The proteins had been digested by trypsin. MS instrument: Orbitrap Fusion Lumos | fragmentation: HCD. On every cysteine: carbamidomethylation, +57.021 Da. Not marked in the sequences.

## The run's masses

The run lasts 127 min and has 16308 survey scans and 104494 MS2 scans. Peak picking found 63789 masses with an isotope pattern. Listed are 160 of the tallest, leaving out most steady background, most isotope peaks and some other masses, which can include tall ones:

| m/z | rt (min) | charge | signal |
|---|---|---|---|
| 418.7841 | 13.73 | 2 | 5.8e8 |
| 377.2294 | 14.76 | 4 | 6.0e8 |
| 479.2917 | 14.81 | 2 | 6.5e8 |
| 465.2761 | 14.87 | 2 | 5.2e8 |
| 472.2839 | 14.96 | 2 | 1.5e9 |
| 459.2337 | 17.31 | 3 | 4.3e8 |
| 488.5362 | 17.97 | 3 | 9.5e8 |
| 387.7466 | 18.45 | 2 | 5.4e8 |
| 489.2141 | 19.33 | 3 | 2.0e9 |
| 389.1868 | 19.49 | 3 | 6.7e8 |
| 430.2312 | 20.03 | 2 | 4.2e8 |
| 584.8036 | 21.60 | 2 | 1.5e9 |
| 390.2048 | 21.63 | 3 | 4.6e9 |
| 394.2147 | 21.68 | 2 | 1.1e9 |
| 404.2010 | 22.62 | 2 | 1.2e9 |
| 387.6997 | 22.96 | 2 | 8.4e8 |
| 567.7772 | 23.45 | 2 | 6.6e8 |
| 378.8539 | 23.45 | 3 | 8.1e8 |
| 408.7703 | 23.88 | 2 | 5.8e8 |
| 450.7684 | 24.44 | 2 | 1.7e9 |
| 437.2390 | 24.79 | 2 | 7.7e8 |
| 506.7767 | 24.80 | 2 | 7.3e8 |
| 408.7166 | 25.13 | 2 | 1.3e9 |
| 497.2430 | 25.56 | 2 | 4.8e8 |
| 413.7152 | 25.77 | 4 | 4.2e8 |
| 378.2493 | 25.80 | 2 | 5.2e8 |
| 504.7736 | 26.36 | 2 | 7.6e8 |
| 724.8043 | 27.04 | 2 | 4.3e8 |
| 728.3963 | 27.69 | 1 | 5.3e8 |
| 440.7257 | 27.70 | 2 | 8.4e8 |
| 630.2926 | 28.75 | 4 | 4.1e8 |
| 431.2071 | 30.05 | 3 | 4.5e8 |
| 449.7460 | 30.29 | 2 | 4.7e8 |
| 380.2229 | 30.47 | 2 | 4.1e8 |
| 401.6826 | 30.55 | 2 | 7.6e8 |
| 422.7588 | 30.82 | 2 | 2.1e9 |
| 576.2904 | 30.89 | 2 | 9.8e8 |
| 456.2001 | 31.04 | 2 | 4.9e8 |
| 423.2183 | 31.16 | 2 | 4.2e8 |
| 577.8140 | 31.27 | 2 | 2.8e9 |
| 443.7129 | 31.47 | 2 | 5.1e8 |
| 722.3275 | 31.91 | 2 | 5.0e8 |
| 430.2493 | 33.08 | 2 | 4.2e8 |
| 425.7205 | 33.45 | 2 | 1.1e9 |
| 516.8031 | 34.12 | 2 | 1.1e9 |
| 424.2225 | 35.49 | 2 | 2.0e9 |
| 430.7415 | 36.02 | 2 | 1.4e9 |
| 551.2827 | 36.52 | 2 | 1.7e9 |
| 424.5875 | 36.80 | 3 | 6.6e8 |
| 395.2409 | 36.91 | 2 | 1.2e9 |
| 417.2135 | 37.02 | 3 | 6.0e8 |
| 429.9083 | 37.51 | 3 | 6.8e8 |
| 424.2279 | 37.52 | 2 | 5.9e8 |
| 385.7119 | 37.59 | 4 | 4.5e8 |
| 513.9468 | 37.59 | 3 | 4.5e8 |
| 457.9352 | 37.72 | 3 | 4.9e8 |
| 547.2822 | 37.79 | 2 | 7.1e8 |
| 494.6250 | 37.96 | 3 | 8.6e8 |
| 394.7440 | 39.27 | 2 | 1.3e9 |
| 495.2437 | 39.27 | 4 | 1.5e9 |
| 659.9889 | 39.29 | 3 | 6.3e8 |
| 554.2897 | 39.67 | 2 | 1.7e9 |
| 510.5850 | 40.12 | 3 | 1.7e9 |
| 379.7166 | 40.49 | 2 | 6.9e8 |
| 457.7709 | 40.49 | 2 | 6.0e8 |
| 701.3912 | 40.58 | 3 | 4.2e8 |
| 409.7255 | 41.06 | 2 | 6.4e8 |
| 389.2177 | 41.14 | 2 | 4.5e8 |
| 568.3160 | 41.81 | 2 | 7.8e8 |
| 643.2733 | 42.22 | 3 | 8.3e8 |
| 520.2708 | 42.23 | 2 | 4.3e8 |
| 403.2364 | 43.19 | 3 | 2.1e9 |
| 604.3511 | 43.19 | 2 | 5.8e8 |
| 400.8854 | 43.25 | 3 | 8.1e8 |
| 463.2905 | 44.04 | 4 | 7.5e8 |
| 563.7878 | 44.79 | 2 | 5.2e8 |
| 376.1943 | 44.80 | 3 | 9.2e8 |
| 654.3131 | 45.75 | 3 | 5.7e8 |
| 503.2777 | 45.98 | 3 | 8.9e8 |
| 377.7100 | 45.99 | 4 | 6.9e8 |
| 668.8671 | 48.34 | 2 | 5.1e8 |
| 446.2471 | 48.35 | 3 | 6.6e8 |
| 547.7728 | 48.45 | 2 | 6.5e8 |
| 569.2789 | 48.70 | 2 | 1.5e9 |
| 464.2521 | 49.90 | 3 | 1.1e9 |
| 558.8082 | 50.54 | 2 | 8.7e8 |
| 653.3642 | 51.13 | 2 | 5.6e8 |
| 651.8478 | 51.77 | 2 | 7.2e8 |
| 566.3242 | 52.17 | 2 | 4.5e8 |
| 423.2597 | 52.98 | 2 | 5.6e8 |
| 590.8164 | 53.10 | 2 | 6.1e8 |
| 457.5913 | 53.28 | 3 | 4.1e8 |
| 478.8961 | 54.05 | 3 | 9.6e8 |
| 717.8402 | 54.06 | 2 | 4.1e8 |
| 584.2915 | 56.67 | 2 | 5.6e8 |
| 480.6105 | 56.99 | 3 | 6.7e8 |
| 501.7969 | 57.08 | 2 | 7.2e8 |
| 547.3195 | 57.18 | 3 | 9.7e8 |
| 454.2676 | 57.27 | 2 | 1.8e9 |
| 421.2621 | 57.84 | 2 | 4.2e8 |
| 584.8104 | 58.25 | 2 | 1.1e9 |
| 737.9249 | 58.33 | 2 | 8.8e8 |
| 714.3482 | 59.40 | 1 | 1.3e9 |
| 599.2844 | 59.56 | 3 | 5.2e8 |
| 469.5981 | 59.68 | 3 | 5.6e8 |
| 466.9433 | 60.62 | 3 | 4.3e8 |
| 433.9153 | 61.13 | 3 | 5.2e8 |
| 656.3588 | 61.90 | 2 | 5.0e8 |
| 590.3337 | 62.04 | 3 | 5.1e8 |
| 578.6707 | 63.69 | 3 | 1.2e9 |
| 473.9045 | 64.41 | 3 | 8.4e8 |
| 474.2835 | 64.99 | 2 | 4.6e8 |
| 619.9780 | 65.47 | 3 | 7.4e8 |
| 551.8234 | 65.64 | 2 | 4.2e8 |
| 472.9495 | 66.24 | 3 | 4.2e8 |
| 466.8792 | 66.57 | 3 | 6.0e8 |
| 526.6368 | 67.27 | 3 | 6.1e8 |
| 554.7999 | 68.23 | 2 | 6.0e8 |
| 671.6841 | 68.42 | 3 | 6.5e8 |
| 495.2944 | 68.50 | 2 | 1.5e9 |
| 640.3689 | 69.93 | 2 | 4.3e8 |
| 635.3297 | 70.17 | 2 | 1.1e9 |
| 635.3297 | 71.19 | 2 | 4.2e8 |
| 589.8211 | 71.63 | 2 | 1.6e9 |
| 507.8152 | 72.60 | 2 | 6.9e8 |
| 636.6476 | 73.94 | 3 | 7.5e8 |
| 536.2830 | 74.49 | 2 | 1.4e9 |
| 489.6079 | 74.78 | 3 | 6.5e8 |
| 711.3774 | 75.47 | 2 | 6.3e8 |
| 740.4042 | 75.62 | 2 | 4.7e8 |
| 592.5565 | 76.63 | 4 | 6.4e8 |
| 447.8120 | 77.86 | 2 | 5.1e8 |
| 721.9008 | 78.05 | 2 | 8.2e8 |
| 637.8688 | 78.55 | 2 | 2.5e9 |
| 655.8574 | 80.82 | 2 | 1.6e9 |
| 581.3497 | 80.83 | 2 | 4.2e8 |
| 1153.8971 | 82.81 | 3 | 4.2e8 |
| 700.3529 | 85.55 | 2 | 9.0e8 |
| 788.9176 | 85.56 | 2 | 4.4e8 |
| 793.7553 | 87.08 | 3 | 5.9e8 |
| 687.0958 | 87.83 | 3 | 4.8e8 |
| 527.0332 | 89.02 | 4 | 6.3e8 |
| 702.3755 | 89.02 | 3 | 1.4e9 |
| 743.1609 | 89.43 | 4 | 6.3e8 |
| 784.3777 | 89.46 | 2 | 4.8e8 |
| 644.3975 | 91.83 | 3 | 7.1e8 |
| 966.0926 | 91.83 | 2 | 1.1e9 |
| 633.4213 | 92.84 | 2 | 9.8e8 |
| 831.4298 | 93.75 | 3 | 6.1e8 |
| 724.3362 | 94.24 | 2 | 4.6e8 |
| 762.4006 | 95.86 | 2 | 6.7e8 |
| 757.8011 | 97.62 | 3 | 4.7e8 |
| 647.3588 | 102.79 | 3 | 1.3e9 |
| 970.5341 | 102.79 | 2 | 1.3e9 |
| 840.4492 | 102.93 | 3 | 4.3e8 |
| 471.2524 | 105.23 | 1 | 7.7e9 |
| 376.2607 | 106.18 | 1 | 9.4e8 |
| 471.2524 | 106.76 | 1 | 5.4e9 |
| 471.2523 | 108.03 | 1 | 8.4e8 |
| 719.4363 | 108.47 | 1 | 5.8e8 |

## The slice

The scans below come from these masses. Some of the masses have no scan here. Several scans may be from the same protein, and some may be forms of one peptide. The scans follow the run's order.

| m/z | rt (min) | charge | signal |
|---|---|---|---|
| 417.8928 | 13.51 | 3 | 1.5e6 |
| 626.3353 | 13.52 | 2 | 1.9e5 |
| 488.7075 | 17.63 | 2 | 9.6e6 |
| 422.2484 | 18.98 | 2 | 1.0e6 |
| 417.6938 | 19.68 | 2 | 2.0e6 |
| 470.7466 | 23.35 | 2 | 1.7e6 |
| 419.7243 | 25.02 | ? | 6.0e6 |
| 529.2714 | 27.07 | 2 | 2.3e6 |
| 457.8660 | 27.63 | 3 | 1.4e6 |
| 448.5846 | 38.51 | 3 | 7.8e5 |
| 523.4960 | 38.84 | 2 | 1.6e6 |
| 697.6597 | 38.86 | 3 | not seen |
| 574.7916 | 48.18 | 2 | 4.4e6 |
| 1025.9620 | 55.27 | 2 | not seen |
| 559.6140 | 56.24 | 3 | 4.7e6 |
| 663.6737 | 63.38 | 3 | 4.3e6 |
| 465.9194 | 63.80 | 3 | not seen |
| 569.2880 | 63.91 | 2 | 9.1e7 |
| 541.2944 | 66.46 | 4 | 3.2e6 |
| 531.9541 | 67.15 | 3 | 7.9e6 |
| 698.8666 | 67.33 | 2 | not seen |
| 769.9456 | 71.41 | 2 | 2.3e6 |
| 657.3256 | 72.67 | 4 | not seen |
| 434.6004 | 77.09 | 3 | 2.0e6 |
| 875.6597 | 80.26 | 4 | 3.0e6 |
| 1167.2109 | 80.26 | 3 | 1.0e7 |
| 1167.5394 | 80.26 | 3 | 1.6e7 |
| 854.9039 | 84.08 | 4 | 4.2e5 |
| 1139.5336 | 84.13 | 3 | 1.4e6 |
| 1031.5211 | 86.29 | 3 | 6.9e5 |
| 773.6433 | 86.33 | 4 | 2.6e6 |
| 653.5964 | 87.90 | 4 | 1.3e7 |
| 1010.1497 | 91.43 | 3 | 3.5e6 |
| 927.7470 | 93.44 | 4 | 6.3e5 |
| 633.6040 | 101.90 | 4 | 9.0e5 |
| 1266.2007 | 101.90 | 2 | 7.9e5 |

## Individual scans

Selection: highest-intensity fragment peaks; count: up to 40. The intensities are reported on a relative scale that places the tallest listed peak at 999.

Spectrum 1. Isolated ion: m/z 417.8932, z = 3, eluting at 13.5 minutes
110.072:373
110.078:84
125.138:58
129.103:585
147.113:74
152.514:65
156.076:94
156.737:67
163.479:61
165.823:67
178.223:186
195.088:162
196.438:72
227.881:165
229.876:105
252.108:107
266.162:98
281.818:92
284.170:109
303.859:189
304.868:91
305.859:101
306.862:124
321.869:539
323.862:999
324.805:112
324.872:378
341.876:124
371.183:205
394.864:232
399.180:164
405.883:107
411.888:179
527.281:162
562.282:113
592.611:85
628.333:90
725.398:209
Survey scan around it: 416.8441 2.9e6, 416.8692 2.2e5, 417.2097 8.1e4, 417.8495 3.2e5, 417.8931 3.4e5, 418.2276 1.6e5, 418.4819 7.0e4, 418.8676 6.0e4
Candidate peptides:
1. HGGFKPTDKHK (prob. 99%)
Fragment matches: 110.07 is Imm-H, 129.10 is y1-H2O, 147.11 is y1, 195.09 is b2, 252.11 is b3, 266.16 is y2-H2O, 284.17 is y2, 371.18 is a4, 399.18 is b4, 411.89 is precursor-H2O+++, 527.28 is b5, 628.33 is y5, 725.40 is y6

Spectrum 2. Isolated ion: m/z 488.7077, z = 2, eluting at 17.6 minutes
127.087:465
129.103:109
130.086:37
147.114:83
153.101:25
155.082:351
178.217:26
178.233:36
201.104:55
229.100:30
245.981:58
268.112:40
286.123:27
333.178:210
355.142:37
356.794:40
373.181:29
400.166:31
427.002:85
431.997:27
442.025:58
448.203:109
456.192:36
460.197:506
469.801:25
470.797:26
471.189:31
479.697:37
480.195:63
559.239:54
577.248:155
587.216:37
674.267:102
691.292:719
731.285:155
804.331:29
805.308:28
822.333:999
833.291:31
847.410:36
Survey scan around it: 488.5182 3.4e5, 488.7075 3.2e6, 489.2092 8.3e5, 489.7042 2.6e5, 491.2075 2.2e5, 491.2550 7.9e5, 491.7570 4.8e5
Candidate peptides:
1. GPMNEDGEK (prob. 75%)
Fragment matches: 127.09 is a2, 129.10 is y1-H2O, 130.09 is y1-NH3, 147.11 is y1, 155.08 is b2, 201.10 is int PM-CO, 229.10 is int PM, 268.11 is b3-H2O, 286.12 is b3, 333.18 is y3, 400.17 is b4, 448.20 is y4, 460.20 is y8++, 479.70 is precursor-H2O++, 480.20 is precursor-NH3++, 559.24 is y5-H2O, 577.25 is y5, 587.22 is int PMNED, 674.27 is y6-NH3, 691.29 is y6, 805.31 is y7-NH3, 822.33 is y7

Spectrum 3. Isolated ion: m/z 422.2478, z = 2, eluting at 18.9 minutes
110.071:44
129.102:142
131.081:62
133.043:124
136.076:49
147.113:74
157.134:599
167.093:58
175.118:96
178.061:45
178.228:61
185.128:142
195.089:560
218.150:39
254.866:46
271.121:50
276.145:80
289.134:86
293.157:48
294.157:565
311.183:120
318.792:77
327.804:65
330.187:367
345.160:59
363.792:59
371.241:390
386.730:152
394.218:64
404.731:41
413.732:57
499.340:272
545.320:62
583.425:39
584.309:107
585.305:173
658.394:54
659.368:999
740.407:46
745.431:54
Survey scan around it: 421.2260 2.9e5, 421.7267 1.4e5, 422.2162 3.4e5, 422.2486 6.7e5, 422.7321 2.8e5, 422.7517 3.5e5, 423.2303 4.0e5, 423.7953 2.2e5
Candidate peptides:
1. AICKPVR (prob. 98%)
Fragment matches: 133.04 is Imm-C(cam), 157.13 is a2, 175.12 is y1, 185.13 is b2, 289.13 is int CK, 330.19 is y5++, 345.16 is b3, 371.24 is y3, 386.73 is y6++, 413.73 is precursor-NH3++, 499.34 is y4, 659.37 is y5

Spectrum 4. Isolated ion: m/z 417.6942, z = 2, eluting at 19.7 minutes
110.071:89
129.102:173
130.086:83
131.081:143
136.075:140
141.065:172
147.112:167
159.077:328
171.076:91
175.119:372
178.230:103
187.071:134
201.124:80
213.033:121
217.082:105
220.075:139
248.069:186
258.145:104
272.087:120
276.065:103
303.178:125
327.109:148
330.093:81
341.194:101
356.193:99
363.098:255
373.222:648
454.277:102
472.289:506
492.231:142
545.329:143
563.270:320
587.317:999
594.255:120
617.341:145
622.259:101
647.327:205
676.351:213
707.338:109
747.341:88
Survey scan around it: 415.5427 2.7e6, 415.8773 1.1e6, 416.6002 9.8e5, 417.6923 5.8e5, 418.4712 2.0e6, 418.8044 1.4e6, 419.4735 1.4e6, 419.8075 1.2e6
Candidate peptides:
1. SCDVPTR (prob. 99%)
Fragment matches: 175.12 is y1, 220.08 is a2, 248.07 is b2, 276.07 is int CD, 356.19 is y3-NH3, 363.10 is b3, 373.22 is y3, 454.28 is y4-H2O, 472.29 is y4, 587.32 is y5, 747.34 is y6

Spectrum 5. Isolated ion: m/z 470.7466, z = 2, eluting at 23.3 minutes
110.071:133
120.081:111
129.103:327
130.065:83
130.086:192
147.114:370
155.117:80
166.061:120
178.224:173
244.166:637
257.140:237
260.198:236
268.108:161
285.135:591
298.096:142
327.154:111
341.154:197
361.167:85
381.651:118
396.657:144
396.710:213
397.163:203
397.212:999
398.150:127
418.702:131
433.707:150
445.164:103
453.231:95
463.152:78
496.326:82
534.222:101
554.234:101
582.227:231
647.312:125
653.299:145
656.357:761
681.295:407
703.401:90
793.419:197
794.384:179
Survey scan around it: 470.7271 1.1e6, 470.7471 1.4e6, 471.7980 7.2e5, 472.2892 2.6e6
Candidate peptides:
1. FHCHVLK (prob. 99%)
Fragment matches: 110.07 is Imm-H, 120.08 is Imm-F, 129.10 is y1-H2O, 130.09 is y1-NH3, 147.11 is y1, 257.14 is a2, 260.20 is y2, 285.14 is b2, 298.10 is int HC, 341.15 is b5++, 397.21 is y6++, 445.16 is b3, 496.33 is y4, 534.22 is int HCHV, 554.23 is a4, 582.23 is b4, 653.30 is a5, 656.36 is y5, 681.30 is b5, 793.42 is y6, 794.38 is b6

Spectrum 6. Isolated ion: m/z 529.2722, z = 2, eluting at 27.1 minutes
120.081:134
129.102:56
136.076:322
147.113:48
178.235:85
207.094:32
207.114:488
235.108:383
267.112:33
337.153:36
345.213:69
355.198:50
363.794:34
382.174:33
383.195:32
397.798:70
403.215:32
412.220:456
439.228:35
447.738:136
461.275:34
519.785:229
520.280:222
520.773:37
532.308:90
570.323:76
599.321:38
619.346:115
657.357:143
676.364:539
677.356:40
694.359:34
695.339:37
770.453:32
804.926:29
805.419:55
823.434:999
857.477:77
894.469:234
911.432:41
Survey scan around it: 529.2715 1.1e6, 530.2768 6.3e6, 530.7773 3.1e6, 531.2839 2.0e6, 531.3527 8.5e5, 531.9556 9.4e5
Candidate peptides:
1. YAFGSAGKEK (prob. 99%)
Fragment matches: 120.08 is Imm-F, 129.10 is y1-H2O, 136.08 is Imm-Y, 147.11 is y1, 207.11 is a2, 235.11 is b2, 382.17 is b3, 403.22 is y8-H2O++, 412.22 is y8++, 439.23 is y9-NH3++, 447.74 is y9++, 461.28 is y4, 532.31 is y5, 619.35 is y6, 676.36 is y7, 805.42 is y8-H2O, 823.43 is y8, 894.47 is y9, 911.43 is b9

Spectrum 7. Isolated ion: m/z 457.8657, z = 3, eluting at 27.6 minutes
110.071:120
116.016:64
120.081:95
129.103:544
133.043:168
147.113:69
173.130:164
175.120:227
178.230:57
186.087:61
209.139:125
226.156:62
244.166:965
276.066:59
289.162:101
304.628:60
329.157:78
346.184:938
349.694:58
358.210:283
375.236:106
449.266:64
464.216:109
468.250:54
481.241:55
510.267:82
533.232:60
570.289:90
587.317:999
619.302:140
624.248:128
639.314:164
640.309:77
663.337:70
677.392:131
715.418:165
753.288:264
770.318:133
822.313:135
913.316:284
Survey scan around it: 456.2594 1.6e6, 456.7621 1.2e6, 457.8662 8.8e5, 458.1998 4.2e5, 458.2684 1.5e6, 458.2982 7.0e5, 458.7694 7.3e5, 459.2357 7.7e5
Candidate peptides:
1. KGYDCECLGGGR (prob. 99%)
Fragment matches: 133.04 is Imm-C(cam), 175.12 is y1, 289.16 is y3, 329.16 is y4-NH3, 346.18 is y4, 464.22 is b4, 619.30 is y6, 624.25 is b5, 753.29 is b6, 913.32 is b7

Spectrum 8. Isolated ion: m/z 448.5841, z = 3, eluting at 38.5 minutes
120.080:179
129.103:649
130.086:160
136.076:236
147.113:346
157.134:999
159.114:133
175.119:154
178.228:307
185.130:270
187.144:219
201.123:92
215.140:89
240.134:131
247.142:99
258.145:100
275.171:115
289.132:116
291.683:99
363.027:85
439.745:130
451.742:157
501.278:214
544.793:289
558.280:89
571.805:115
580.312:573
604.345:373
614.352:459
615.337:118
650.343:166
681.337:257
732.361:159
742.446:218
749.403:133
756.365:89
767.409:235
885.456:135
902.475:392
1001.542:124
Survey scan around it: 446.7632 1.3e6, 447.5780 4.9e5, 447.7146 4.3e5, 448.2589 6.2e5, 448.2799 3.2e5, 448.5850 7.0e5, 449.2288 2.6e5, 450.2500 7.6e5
Candidate peptides:
1. ALASVCKPELQK (prob. 99%)
Fragment matches: 129.10 is y1-H2O, 130.09 is y1-NH3, 147.11 is y1, 157.13 is a2, 185.13 is b2, 258.15 is y2-NH3, 275.17 is y2, 289.13 is int CK, 451.74 is y7++, 501.28 is y8++, 544.79 is y9++, 571.81 is y10-NH3++, 580.31 is y10++, 614.35 is y5, 742.45 is y6, 885.46 is y7-NH3, 902.48 is y7, 1001.54 is y8

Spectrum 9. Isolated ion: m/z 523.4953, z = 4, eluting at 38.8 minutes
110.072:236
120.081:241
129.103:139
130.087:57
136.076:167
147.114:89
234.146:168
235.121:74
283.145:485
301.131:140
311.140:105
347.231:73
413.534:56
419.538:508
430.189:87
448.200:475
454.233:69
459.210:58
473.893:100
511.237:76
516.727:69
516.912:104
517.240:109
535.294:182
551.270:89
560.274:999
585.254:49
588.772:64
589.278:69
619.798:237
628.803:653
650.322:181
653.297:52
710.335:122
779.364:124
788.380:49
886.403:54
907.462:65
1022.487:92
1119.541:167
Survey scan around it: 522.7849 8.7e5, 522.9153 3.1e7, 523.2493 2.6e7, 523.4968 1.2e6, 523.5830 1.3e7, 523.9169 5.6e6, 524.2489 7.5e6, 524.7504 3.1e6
Candidate peptides:
1. VPLMTNEECQAGYREHR at M+1 (prob. 60%)
Fragment matches: 110.07 is Imm-H, 136.08 is Imm-Y, 588.77 is y9++, 589.28 is y9++ M+1, 653.30 is y10++

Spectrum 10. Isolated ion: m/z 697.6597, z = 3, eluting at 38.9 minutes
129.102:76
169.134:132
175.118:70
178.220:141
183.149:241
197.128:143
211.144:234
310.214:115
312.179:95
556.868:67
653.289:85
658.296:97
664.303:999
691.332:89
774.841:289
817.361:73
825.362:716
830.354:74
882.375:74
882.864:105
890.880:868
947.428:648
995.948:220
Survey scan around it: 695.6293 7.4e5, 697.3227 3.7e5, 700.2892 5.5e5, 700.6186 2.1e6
Candidate peptides:
1. VPLMTNEECQAGYREHR at M+1 (prob. 99%)
Fragment matches: 169.13 is a2, 175.12 is y1, 183.15 is int PL-CO, 197.13 is b2, 211.14 is int PL, 310.21 is b3, 312.18 is y2, 653.29 is y10++, 664.30 is y16+++, 691.33 is precursor-H2O+++, 774.84 is y12++, 825.36 is b14++, 882.38 is y14-NH3++, 890.88 is y14++, 947.43 is y15++, 995.95 is y16++

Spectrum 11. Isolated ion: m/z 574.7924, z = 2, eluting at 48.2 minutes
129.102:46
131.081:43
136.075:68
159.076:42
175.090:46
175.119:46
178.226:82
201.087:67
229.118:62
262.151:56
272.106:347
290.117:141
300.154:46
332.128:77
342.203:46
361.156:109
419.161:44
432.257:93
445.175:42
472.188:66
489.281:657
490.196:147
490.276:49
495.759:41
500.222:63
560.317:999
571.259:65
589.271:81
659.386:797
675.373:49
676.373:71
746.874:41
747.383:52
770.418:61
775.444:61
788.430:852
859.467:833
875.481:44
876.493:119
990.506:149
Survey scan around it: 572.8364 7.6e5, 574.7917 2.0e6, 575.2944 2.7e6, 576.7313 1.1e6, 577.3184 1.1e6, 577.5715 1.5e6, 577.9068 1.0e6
Candidate peptides:
1. ASMAEVAGGLSR (prob. 99%)
Fragment matches: 131.08 is a2, 159.08 is b2, 175.12 is y1, 201.09 is int AE, 229.12 is int EV, 262.15 is y2, 272.11 is b3-H2O, 290.12 is b3, 300.15 is int AEV, 332.13 is int MAE, 361.16 is b4, 419.16 is int SMAE, 432.26 is y4, 472.19 is b5-H2O, 489.28 is y5, 490.20 is b5, 495.76 is y10++, 560.32 is y6, 571.26 is b6-H2O, 589.27 is b6, 659.39 is y7, 770.42 is y8-H2O, 788.43 is y8, 859.47 is y9, 990.51 is y10

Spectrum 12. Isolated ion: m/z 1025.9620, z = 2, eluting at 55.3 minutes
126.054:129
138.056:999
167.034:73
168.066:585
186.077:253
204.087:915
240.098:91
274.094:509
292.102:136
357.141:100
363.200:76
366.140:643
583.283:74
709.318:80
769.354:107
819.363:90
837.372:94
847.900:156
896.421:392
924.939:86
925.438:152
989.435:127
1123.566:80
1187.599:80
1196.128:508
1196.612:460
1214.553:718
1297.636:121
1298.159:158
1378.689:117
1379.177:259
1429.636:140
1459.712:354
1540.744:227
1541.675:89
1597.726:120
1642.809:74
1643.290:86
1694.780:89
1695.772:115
Candidate peptides:
1. DSGPPPASQPGAGYWGEYSK (prob. 99%)
Fragment matches: 357.14 is b4, 363.20 is int PPPA, 709.32 is b8, 769.35 is y6, 819.36 is b9-H2O, 837.37 is b9, 847.90 is y16++, 896.42 is y17++, 924.94 is y18++, 925.44 is y18++ M+1, 989.44 is y8, 1214.55 is y11, 1429.64 is y13, 1597.73 is y15, 1694.78 is y16, 1695.77 is y16 M+1

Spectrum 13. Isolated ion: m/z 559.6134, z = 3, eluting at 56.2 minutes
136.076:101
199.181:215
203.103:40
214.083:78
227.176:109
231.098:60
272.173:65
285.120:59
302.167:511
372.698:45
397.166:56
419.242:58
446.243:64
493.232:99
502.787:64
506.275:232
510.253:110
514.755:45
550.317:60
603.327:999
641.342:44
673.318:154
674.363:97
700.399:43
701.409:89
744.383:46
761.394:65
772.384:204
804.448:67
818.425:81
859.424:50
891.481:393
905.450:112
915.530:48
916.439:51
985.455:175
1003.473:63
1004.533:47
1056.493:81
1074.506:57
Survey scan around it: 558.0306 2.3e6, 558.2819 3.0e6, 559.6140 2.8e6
Candidate peptides:
1. MAGHIYVSGSAPSFPR (prob. 99%)
Fragment matches: 136.08 is Imm-Y, 272.17 is y2, 302.17 is y5++, 397.17 is b4, 419.24 is y3, 493.23 is b10-H2O++, 506.28 is y4, 510.25 is b5, 603.33 is y5, 673.32 is b6, 674.36 is y6, 761.39 is y7, 772.38 is b7, 818.43 is y8, 859.42 is b8, 905.45 is y9, 916.44 is b9, 985.46 is b10-H2O, 1003.47 is b10, 1004.53 is y10, 1056.49 is b11-H2O, 1074.51 is b11

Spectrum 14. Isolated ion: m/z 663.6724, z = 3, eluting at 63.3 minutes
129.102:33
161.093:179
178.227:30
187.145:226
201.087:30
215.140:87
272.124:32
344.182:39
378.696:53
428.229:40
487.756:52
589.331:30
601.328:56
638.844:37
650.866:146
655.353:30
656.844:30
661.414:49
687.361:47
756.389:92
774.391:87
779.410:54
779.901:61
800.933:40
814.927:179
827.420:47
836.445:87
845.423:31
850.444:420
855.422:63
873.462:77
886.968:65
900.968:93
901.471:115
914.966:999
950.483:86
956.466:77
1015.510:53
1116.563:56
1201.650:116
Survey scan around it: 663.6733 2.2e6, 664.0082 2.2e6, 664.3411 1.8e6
Candidate peptides:
1. CRGLSISVTGIRPCAAEAA (prob. 99%)
Fragment matches: 161.09 is y2, 201.09 is int AE, 272.12 is y3-H2O, 344.18 is b6++, 378.70 is b7-H2O++, 428.23 is b8-H2O++, 487.76 is b9++, 650.87 is b12++, 687.36 is b6, 756.39 is b7-H2O, 774.39 is b7, 779.41 is b14++, 814.93 is b15++, 850.44 is b16++, 873.46 is b8, 914.97 is b17++, 950.48 is b18++, 1015.51 is y10, 1116.56 is y11

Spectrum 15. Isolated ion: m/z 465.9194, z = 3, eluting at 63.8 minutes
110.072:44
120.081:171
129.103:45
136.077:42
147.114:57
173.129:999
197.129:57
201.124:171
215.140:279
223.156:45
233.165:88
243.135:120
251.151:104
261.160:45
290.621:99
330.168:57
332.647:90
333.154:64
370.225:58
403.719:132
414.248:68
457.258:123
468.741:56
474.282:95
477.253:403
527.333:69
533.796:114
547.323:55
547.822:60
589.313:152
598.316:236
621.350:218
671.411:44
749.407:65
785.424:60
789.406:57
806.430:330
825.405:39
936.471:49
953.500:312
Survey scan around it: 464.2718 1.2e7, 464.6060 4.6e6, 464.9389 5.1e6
Candidate peptides:
1. SIEIFGQFNGRK (prob. 99%)
Fragment matches: 120.08 is Imm-F, 129.10 is y1-H2O, 147.11 is y1, 173.13 is a2, 201.12 is b2, 215.14 is int IE-CO, 233.17 is int IF-CO, 243.14 is int IE, 261.16 is int IF, 330.17 is b3, 403.72 is y7++, 457.26 is y4-NH3, 468.74 is y8-NH3++, 474.28 is y4, 477.25 is y8++, 533.80 is y9++, 589.31 is y10-H2O++, 598.32 is y10++, 621.35 is y5, 749.41 is y6, 789.41 is y7-NH3, 806.43 is y7, 936.47 is y8-NH3, 953.50 is y8

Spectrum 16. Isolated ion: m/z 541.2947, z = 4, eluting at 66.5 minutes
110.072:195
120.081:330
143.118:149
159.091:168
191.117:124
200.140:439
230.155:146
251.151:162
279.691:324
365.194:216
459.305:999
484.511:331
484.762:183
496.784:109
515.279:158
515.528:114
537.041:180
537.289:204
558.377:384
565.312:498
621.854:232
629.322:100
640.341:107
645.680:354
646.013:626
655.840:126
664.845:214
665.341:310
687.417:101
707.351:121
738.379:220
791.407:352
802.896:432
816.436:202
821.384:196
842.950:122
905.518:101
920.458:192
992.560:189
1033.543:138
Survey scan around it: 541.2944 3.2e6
Candidate peptides:
1. NIHINDNVLHSAFEVGVRK (prob. 99%)
Fragment matches: 110.07 is Imm-H, 120.08 is Imm-F, 200.14 is a2, 230.16 is y4++, 251.15 is int IH, 279.69 is y5++, 365.19 is b3, 459.31 is y4, 484.51 is y17++++, 484.76 is y17++++ M+1, 496.78 is y9++, 537.04 is precursor-NH3++++, 537.29 is precursor-NH3++++ M+1, 558.38 is y5, 565.31 is y10++, 621.85 is y11++, 629.32 is b11++, 645.68 is y17+++, 646.01 is y17+++ M+1, 655.84 is b12-H2O++, 664.85 is b12++, 665.34 is b12++ M+1, 687.42 is y6, 707.35 is b6, 738.38 is b13++, 802.90 is b14++, 821.38 is b7, 842.95 is y15++, 905.52 is y8, 920.46 is b8, 992.56 is y9, 1033.54 is b9

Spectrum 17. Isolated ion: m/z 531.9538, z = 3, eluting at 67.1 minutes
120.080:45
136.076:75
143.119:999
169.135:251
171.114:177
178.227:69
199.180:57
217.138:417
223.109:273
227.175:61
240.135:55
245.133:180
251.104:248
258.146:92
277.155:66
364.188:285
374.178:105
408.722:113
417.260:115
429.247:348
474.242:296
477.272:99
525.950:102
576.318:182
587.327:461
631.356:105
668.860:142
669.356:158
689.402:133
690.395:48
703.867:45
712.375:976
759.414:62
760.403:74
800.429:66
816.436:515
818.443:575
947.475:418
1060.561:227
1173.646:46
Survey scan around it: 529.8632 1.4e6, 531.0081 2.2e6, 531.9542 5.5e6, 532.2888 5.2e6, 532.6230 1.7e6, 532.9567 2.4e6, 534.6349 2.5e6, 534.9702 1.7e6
Candidate peptides:
1. GISYLLMGQVDKNR (prob. 99%)
Fragment matches: 136.08 is Imm-Y, 143.12 is a2, 171.11 is b2, 199.18 is int LL-CO, 217.14 is int LM-CO, 223.11 is int SY-CO, 227.18 is int LL, 240.14 is b3-H2O, 245.13 is int LM, 251.10 is int SY, 258.15 is b3, 277.16 is int YL, 364.19 is int ISY, 408.72 is y7++, 417.26 is y3, 474.24 is y8++, 477.27 is int ISYL, 525.95 is precursor-H2O+++, 587.33 is y10++, 631.36 is y5, 668.86 is y11++, 669.36 is y11++ M+1, 703.87 is y12-NH3++, 712.38 is y12++, 759.41 is y6, 760.40 is b7-H2O, 816.44 is y7, 947.48 is y8, 1060.56 is y9, 1173.65 is y10

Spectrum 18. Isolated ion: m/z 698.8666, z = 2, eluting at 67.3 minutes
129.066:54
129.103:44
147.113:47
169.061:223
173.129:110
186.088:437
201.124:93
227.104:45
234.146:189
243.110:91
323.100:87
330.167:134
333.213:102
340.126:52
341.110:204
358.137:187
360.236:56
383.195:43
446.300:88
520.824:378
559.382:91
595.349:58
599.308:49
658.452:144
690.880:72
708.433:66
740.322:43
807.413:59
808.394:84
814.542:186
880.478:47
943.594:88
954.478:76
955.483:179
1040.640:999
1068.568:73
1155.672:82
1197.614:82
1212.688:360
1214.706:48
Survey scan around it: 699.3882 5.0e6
Relative to scan 15, this peptide measures about 0.98 Da heavier. Recurring here: scan 15's b2, b3 and y1. Shifted by that mass: that scan's y7 to 807.41, y8 to 954.48.
Candidate peptides:
1. SIEIFGQFN(+0.98)GRK (prob. 65%)
2. SIEIFGQ(+0.98)FNGRK (prob. 5%)
Fragment matches (best match): 129.10 is y1-H2O, 147.11 is y1, 173.13 is a2, 201.12 is b2, 330.17 is b3, 360.24 is y3, 807.41 is y7, 954.48 is y8

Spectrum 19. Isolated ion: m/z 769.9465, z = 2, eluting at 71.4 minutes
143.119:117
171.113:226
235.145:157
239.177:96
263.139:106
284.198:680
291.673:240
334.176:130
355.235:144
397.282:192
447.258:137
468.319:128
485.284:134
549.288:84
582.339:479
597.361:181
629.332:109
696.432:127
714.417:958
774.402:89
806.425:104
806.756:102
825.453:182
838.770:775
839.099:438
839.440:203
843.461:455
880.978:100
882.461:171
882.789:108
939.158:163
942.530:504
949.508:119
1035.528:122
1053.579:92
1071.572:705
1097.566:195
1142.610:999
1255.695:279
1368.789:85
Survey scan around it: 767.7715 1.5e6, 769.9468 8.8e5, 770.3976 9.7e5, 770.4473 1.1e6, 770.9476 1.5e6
Candidate peptides:
1. AVLLAEVEPGLTAQK (prob. 99%)
Fragment matches: 143.12 is a2, 171.11 is b2, 284.20 is b3, 397.28 is b4, 447.26 is y4, 468.32 is b5, 597.36 is b6, 696.43 is b7, 714.42 is y7, 825.45 is y8-H2O, 843.46 is y8, 942.53 is y9, 1071.57 is y10, 1142.61 is y11, 1255.70 is y12, 1368.79 is y13

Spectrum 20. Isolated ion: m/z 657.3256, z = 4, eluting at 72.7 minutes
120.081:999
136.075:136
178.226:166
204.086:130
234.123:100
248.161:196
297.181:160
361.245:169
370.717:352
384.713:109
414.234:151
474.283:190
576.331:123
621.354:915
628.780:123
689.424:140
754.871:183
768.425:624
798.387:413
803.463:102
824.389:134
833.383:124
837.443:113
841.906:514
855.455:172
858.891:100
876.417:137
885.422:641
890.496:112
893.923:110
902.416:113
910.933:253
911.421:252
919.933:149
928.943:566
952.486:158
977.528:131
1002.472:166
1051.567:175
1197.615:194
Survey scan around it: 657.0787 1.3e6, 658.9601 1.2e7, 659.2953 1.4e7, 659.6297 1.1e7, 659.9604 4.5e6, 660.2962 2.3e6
Candidate peptides:
1. GRFLFFSSSSSSHGYSSNTNILTK at M+2 (prob. 99%)
Fragment matches: 120.08 is Imm-F, 136.08 is Imm-Y, 248.16 is y2, 361.25 is y3, 384.71 is b6++, 474.28 is b4, 621.35 is b5, 689.42 is y6, 754.87 is y14++, 768.43 is b6, 798.39 is y15++, 803.46 is y7, 824.39 is b15++, 833.38 is y16-NH3++, 837.44 is b7-H2O, 841.91 is y16++, 855.46 is b7, 858.89 is b16-H2O++, 876.42 is y17-H2O++, 885.42 is y17++, 890.50 is y8, 902.42 is b17-H2O++, 911.42 is b17++, 919.93 is y18-H2O++, 928.94 is y18++, 977.53 is y9, 1002.47 is y19++, 1197.62 is y11

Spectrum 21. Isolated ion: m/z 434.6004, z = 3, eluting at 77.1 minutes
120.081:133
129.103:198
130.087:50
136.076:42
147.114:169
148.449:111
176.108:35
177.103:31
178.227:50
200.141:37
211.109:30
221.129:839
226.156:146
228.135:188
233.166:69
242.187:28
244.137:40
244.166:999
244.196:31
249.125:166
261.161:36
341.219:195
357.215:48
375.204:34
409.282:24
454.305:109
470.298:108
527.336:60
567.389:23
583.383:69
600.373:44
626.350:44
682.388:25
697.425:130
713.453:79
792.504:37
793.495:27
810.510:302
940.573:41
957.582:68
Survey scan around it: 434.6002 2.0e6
Candidate peptides:
1. TFLNILIKDPK (prob. 99%)
Fragment matches: 120.08 is Imm-F, 129.10 is y1-H2O, 130.09 is y1-NH3, 147.11 is y1, 200.14 is int LN-CO, 221.13 is a2, 226.16 is y2-H2O, 228.14 is int LN, 233.17 is int FL-CO, 242.19 is int IK, 244.17 is y2, 249.13 is b2, 261.16 is int FL, 341.22 is int LNI, 357.22 is int IKD, 375.20 is int FLN, 454.31 is int LNIL, 470.30 is int LIKD, 527.34 is y9++, 600.37 is y5, 713.45 is y6, 940.57 is y8

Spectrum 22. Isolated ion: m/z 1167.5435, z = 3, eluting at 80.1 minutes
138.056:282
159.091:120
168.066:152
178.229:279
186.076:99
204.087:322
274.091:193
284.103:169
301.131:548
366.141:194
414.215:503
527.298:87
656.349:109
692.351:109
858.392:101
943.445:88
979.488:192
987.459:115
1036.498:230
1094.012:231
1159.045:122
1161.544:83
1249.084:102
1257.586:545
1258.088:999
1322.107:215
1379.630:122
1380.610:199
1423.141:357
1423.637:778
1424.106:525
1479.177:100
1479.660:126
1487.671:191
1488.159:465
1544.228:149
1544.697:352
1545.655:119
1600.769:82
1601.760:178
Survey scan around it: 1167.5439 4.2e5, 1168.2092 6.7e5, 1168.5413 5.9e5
Candidate peptides:
1. WNILESDEPTEN(+0.98)DAQCLTRPYYSNVDITR (prob. 55%)
2. WNILESDEPTENDAQCLTRPYYSN(+0.98)VDITR (prob. 20%)
3. WNILESDEPTENDAQ(+0.98)CLTRPYYSNVDITR (prob. 10%)
Fragment matches (best match): 159.09 is Imm-W, 284.10 is b2-NH3, 301.13 is b2, 414.22 is b3, 527.30 is b4, 656.35 is b5, 692.35 is y11++, 858.39 is b7, 987.46 is b8, 1036.50 is y17++, 1094.01 is y18++, 1161.54 is precursor-H2O+++, 1249.08 is y21-NH3++, 1257.59 is y21++, 1258.09 is y21++ M+1, 1322.11 is y22++, 1379.63 is y23++, 1423.14 is y24++, 1423.64 is y24++ M+1, 1487.67 is y25++, 1600.77 is y27++

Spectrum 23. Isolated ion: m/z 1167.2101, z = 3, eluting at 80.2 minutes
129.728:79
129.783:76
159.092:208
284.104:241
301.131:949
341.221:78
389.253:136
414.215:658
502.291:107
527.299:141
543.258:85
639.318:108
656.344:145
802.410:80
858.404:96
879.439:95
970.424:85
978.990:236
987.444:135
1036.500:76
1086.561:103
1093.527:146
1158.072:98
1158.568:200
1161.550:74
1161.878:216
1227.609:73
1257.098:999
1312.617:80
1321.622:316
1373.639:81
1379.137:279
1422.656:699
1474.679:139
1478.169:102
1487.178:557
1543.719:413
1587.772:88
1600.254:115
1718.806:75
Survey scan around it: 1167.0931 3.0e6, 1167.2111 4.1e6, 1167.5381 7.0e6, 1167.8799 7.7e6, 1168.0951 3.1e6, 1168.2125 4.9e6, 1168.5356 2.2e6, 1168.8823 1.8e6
Candidate peptides:
1. WNILESDEPTENDAQCLTRPYYSNVDITR (prob. 90%)
Fragment matches: 159.09 is Imm-W, 284.10 is b2-NH3, 301.13 is b2, 341.22 is int NIL, 389.25 is y3, 414.22 is b3, 527.30 is b4, 639.32 is b5-NH3, 656.34 is b5, 858.40 is b7, 879.44 is y14++, 970.42 is b8-NH3, 978.99 is y16++, 987.44 is b8, 1036.50 is y17++, 1093.53 is y18++, 1161.55 is precursor-NH3+++, 1161.88 is precursor-NH3+++ M+1, 1227.61 is y10, 1257.10 is y21++, 1312.62 is y22-H2O++, 1321.62 is y22++, 1379.14 is y23++, 1422.66 is y24++, 1478.17 is y25-H2O++, 1487.18 is y25++, 1543.72 is y26++, 1600.25 is y27++
Apparently also in the isolation window: STSIIIMLTDGDANVGESRPEK, 2+, precursor 1167.09. Ions: 502.29 is b5, 802.41 is y7, 1086.56 is y10, 1373.64 is y13, 1474.68 is y14, 1587.77 is y15, 1718.81 is y16

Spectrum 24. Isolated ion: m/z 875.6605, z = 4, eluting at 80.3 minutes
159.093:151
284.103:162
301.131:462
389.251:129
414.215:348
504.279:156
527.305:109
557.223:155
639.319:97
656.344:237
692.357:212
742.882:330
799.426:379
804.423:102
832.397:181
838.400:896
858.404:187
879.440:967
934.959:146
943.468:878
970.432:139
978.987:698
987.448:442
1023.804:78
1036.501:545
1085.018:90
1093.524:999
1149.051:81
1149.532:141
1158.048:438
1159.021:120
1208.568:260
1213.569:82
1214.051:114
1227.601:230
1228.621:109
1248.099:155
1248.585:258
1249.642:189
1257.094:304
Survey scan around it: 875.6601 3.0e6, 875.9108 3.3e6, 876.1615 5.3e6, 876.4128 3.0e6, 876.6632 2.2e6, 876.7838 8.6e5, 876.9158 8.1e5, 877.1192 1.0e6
The same neutral mass as scan 23, in a different charge state and at about the same time. Recurring here: scan 23's b8, y3, y10, y14++, y16++, y17++, y18++ and y21++.
Candidate peptides:
1. WNILESDEPTENDAQCLTRPYYSNVDITR (prob. 99%)
Fragment matches: 159.09 is Imm-W, 284.10 is b2-NH3, 301.13 is b2, 389.25 is y3, 414.22 is b3, 504.28 is y4, 527.31 is b4, 557.22 is int PTEND, 639.32 is b5-NH3, 656.34 is b5, 692.36 is y11++, 742.88 is y12++, 799.43 is y13++, 804.42 is y7, 838.40 is y21+++, 858.40 is b7, 879.44 is y14++, 934.96 is y15-NH3++, 943.47 is y15++, 978.99 is y16++, 987.45 is b8, 1036.50 is y17++, 1085.02 is y18-NH3++, 1093.52 is y18++, 1149.53 is y19-NH3++, 1158.05 is y19++, 1208.57 is y20++, 1227.60 is y10, 1248.10 is y21-H2O++, 1248.59 is y21-NH3++, 1257.09 is y21++

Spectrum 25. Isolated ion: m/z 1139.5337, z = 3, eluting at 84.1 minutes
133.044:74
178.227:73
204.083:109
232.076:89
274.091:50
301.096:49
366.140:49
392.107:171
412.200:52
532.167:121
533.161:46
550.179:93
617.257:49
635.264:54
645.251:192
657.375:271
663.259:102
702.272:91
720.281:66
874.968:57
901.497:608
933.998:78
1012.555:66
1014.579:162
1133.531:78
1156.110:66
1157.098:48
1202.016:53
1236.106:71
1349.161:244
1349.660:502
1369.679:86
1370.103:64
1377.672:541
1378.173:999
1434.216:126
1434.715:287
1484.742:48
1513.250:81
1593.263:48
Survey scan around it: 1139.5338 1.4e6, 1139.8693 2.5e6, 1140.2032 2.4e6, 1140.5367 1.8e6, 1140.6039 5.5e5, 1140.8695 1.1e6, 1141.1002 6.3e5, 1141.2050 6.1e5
Candidate peptides:
1. CACGTLGPECCQRPQGSQQNLLPFPWQVK (prob. 90%)
Fragment matches: 133.04 is a1, 204.08 is a2, 232.08 is b2, 392.11 is b3, 412.20 is int PWQ, 532.17 is b5-H2O, 550.18 is b5, 635.26 is a6, 645.25 is b6-H2O, 657.38 is y5, 663.26 is b6, 702.27 is b7-H2O, 720.28 is b7, 901.50 is y7, 934.00 is y16++, 1014.58 is y8, 1133.53 is precursor-H2O+++, 1156.11 is y19++, 1202.02 is b21++, 1236.11 is y20++, 1349.16 is y22++, 1349.66 is y22++ M+1, 1377.67 is y23++, 1378.17 is y23++ M+1, 1434.22 is y24++, 1434.72 is y24++ M+1, 1484.74 is y25++, 1513.25 is y26++, 1593.26 is y27++

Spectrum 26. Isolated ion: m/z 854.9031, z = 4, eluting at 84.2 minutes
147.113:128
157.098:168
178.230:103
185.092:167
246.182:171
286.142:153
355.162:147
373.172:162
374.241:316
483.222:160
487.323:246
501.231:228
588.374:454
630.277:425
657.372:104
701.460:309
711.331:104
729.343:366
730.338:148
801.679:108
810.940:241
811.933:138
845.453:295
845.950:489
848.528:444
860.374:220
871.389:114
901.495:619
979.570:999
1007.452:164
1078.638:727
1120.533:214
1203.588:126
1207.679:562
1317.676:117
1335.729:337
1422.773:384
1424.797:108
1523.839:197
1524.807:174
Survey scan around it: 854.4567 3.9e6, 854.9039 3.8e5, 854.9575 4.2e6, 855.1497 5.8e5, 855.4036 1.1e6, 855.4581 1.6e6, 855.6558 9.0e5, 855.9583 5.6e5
Candidate peptides:
1. CACGTLGPECCQRPQGSQQNLLPFPWQVK (prob. 60%)
Fragment matches: 147.11 is y1, 246.18 is y2, 374.24 is y3, 657.37 is y5, 901.50 is y7
Apparently also in the isolation window: SPTSQEVMFLTIQVK, 2+, precursor 854.46. Ions: 185.09 is b2, 286.14 is b3, 373.17 is b4, 487.32 is y4, 501.23 is b5, 588.37 is y5, 630.28 is b6, 701.46 is y6, 729.34 is b7, 848.53 is y7, 979.57 is y8, 1007.45 is b9, 1078.64 is y9, 1120.53 is b10, 1207.68 is y10, 1335.73 is y11, 1422.77 is y12

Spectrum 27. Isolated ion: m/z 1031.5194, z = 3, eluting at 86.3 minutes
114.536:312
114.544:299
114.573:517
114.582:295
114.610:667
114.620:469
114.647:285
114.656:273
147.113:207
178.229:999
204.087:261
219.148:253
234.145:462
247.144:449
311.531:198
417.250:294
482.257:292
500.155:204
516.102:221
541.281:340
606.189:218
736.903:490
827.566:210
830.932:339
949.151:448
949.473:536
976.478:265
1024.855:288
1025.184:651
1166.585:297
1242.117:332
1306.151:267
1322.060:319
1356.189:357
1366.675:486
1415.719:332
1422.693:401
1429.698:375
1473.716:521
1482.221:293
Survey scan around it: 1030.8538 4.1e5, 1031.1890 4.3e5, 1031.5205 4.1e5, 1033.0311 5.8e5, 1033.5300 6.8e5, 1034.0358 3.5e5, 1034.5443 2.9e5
Candidate peptides:
1. VFIGIN(+0.98)DLEREGAFVYADRSPMQTFSK at M+1 (prob. 70%)
2. VFIGINDLEREGAFVYADRSPMQTFSK at M+2 (prob. 20%)
Fragment matches (best match): 147.11 is y1, 219.15 is a2, 234.15 is y2, 247.14 is b2, 417.25 is b4, 482.26 is y4, 541.28 is y9++, 1025.18 is precursor-H2O+++, 1166.59 is y20++, 1415.72 is b13, 1429.70 is b25++

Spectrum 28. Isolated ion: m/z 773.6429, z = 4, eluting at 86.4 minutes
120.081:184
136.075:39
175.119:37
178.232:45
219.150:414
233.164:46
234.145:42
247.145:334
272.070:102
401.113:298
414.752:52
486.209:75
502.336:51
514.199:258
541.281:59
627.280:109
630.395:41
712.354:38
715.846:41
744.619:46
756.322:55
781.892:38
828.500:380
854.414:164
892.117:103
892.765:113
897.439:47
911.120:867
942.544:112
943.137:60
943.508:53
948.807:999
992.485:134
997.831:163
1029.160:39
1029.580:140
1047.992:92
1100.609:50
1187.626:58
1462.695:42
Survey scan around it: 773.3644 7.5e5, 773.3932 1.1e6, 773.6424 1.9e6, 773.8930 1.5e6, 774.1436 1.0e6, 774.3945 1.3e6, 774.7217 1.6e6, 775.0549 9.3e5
Candidate peptides:
1. VFIGINDLEREGAFVYADRSPMQTFSK at M+1 (prob. 85%)
Fragment matches: 120.08 is Imm-F, 136.08 is Imm-Y, 219.15 is a2, 234.15 is y2, 247.15 is b2, 541.28 is y9++, 715.85 is y12++, 854.41 is y22+++, 892.12 is y23+++, 911.12 is y24+++, 948.81 is y25+++, 997.83 is y26+++

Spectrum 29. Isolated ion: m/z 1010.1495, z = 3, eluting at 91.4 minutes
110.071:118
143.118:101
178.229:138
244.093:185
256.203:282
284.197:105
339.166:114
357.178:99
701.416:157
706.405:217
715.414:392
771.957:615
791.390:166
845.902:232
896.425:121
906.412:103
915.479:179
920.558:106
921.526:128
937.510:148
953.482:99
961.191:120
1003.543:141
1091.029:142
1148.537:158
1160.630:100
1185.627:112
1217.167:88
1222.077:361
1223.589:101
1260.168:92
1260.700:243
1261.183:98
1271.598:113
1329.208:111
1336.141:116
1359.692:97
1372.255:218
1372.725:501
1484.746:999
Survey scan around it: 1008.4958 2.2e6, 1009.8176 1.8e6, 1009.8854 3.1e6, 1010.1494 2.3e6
Candidate peptides:
1. ENIQVFDFELTPEDMKAIDGLNSNMR at M+2 (prob. 85%)
Fragment matches: 244.09 is b2, 339.17 is b3-H2O, 357.18 is b3, 791.39 is y7, 845.90 is y15++, 896.43 is y16++, 906.41 is y8, 1091.03 is y19++, 1148.54 is y20++, 1222.08 is y21++, 1271.60 is y22++

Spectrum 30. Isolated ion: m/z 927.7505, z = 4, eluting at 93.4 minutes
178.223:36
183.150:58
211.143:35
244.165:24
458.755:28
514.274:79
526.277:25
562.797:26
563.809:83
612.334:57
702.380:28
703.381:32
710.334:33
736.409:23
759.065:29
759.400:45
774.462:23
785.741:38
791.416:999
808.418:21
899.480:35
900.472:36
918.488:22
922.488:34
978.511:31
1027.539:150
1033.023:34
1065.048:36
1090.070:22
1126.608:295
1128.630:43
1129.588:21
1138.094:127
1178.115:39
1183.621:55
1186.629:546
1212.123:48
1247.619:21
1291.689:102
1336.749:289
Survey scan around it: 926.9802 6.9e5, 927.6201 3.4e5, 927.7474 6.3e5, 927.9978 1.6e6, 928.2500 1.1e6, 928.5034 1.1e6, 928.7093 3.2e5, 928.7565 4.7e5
Candidate peptides:
1. LFQHPLYQVPIPPLTEGDVLFNVNSDIRFNPK (prob. 90%)
Fragment matches: 183.15 is int PL-CO, 211.14 is int PL, 244.17 is y2, 514.27 is b8++, 526.28 is b4, 563.81 is b9++, 612.33 is b10++, 736.41 is b6, 759.07 is y20+++, 759.40 is y20+++ M+1, 774.46 is y6, 791.42 is y21+++, 899.48 is b7, 1027.54 is b8, 1033.02 is y18++, 1126.61 is b9, 1129.59 is y20-NH3++, 1138.09 is y20++, 1178.12 is y21-NH3++, 1186.63 is y21++, 1291.69 is y23++, 1336.75 is b11

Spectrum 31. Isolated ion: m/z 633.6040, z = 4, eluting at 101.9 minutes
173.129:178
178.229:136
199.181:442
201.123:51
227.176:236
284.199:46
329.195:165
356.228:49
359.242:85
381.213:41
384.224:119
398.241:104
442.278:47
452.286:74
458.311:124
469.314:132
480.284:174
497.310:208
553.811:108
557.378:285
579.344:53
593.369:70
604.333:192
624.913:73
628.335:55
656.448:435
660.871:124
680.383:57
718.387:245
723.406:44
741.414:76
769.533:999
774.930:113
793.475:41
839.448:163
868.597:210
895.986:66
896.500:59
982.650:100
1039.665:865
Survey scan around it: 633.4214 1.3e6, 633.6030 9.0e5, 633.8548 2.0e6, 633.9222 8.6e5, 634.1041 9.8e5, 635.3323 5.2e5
Candidate peptides:
1. SLGGLAELLELDLTANQLTHLPGR (prob. 99%)
Fragment matches: 173.13 is a2, 201.12 is b2, 329.20 is y3, 442.28 is y4, 553.81 is y10++, 579.34 is y5, 604.33 is y11++, 628.34 is b7, 660.87 is y12++, 680.38 is y6, 718.39 is y13++, 723.41 is b8-H2O, 741.41 is b8, 774.93 is y14++, 793.48 is y7, 839.45 is y15++, 895.99 is y16++
Apparently also in the isolation window: LLGNVLVVVLAR, 2+, precursor 633.42. Ions: 227.18 is b2, 284.20 is b3, 359.24 is y3, 398.24 is b4, 458.31 is y4, 497.31 is b5, 557.38 is y5, 656.45 is y6, 769.53 is y7, 868.60 is y8, 1039.67 is y10

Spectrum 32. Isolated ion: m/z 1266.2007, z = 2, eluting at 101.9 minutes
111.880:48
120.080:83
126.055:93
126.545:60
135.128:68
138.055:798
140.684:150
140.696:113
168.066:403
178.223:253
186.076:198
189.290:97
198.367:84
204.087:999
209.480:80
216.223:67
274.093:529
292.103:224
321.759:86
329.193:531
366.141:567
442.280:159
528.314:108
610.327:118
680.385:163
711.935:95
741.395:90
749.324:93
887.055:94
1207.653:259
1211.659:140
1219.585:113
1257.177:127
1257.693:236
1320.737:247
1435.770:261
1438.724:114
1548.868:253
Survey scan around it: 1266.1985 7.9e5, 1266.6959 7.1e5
The same neutral mass as scan 31, in a different charge state and at about the same time. The peaks in common include scan 31's y3, y4 and y6.
Candidate peptides:
1. SLGGLAELLELDLTANQLTHLPGR (prob. 90%)
Fragment matches: 329.19 is y3, 442.28 is y4, 610.33 is b7-H2O, 680.39 is y6, 1207.65 is y11, 1211.66 is b12, 1257.18 is precursor-H2O++, 1257.69 is precursor-NH3++, 1320.74 is y12, 1435.77 is y13, 1548.87 is y14

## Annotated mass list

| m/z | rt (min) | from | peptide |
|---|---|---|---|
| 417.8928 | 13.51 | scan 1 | HGGFKPTDKHK |
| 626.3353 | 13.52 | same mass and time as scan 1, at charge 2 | HGGFKPTDKHK |
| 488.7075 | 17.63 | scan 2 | GPMNEDGEK (uncertain) |
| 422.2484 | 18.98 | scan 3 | AICKPVR |
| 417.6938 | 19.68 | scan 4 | SCDVPTR |
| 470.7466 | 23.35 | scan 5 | FHCHVLK |
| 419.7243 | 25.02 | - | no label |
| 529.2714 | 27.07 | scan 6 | YAFGSAGKEK |
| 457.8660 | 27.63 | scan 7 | KGYDCECLGGGR |
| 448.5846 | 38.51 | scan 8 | ALASVCKPELQK |
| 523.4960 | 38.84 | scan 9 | VPLMTNEECQAGYREHR at M+1 (uncertain) |
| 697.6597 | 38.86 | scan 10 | VPLMTNEECQAGYREHR at M+1 |
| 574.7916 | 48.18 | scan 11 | ASMAEVAGGLSR |
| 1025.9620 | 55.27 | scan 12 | DSGPPPASQPGAGYWGEYSK |
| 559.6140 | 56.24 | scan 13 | MAGHIYVSGSAPSFPR |
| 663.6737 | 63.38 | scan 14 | CRGLSISVTGIRPCAAEAA |
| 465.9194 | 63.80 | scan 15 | SIEIFGQFNGRK |
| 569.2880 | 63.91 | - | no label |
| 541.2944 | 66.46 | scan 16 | NIHINDNVLHSAFEVGVRK |
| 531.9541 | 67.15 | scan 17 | GISYLLMGQVDKNR |
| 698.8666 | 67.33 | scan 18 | SIEIFGQFN(+0.98)GRK (uncertain) |
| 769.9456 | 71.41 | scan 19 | AVLLAEVEPGLTAQK |
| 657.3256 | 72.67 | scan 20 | GRFLFFSSSSSSHGYSSNTNILTK at M+2 |
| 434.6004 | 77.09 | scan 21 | TFLNILIKDPK |
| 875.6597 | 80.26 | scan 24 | WNILESDEPTENDAQCLTRPYYSNVDITR |
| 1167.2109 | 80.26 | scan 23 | WNILESDEPTENDAQCLTRPYYSNVDITR |
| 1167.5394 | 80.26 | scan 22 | WNILESDEPTEN(+0.98)DAQCLTRPYYSNVDITR (site uncertain) |
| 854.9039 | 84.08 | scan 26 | CACGTLGPECCQRPQGSQQNLLPFPWQVK (uncertain) |
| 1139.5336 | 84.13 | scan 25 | CACGTLGPECCQRPQGSQQNLLPFPWQVK |
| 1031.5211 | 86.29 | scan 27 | VFIGIN(+0.98)DLEREGAFVYADRSPMQTFSK at M+1 (uncertain) |
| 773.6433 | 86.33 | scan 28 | VFIGINDLEREGAFVYADRSPMQTFSK at M+1 |
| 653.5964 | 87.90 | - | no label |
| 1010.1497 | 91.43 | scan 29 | ENIQVFDFELTPEDMKAIDGLNSNMR at M+2 |
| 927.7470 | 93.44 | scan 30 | LFQHPLYQVPIPPLTEGDVLFNVNSDIRFNPK |
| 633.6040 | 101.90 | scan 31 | SLGGLAELLELDLTANQLTHLPGR |
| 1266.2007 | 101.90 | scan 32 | SLGGLAELLELDLTANQLTHLPGR |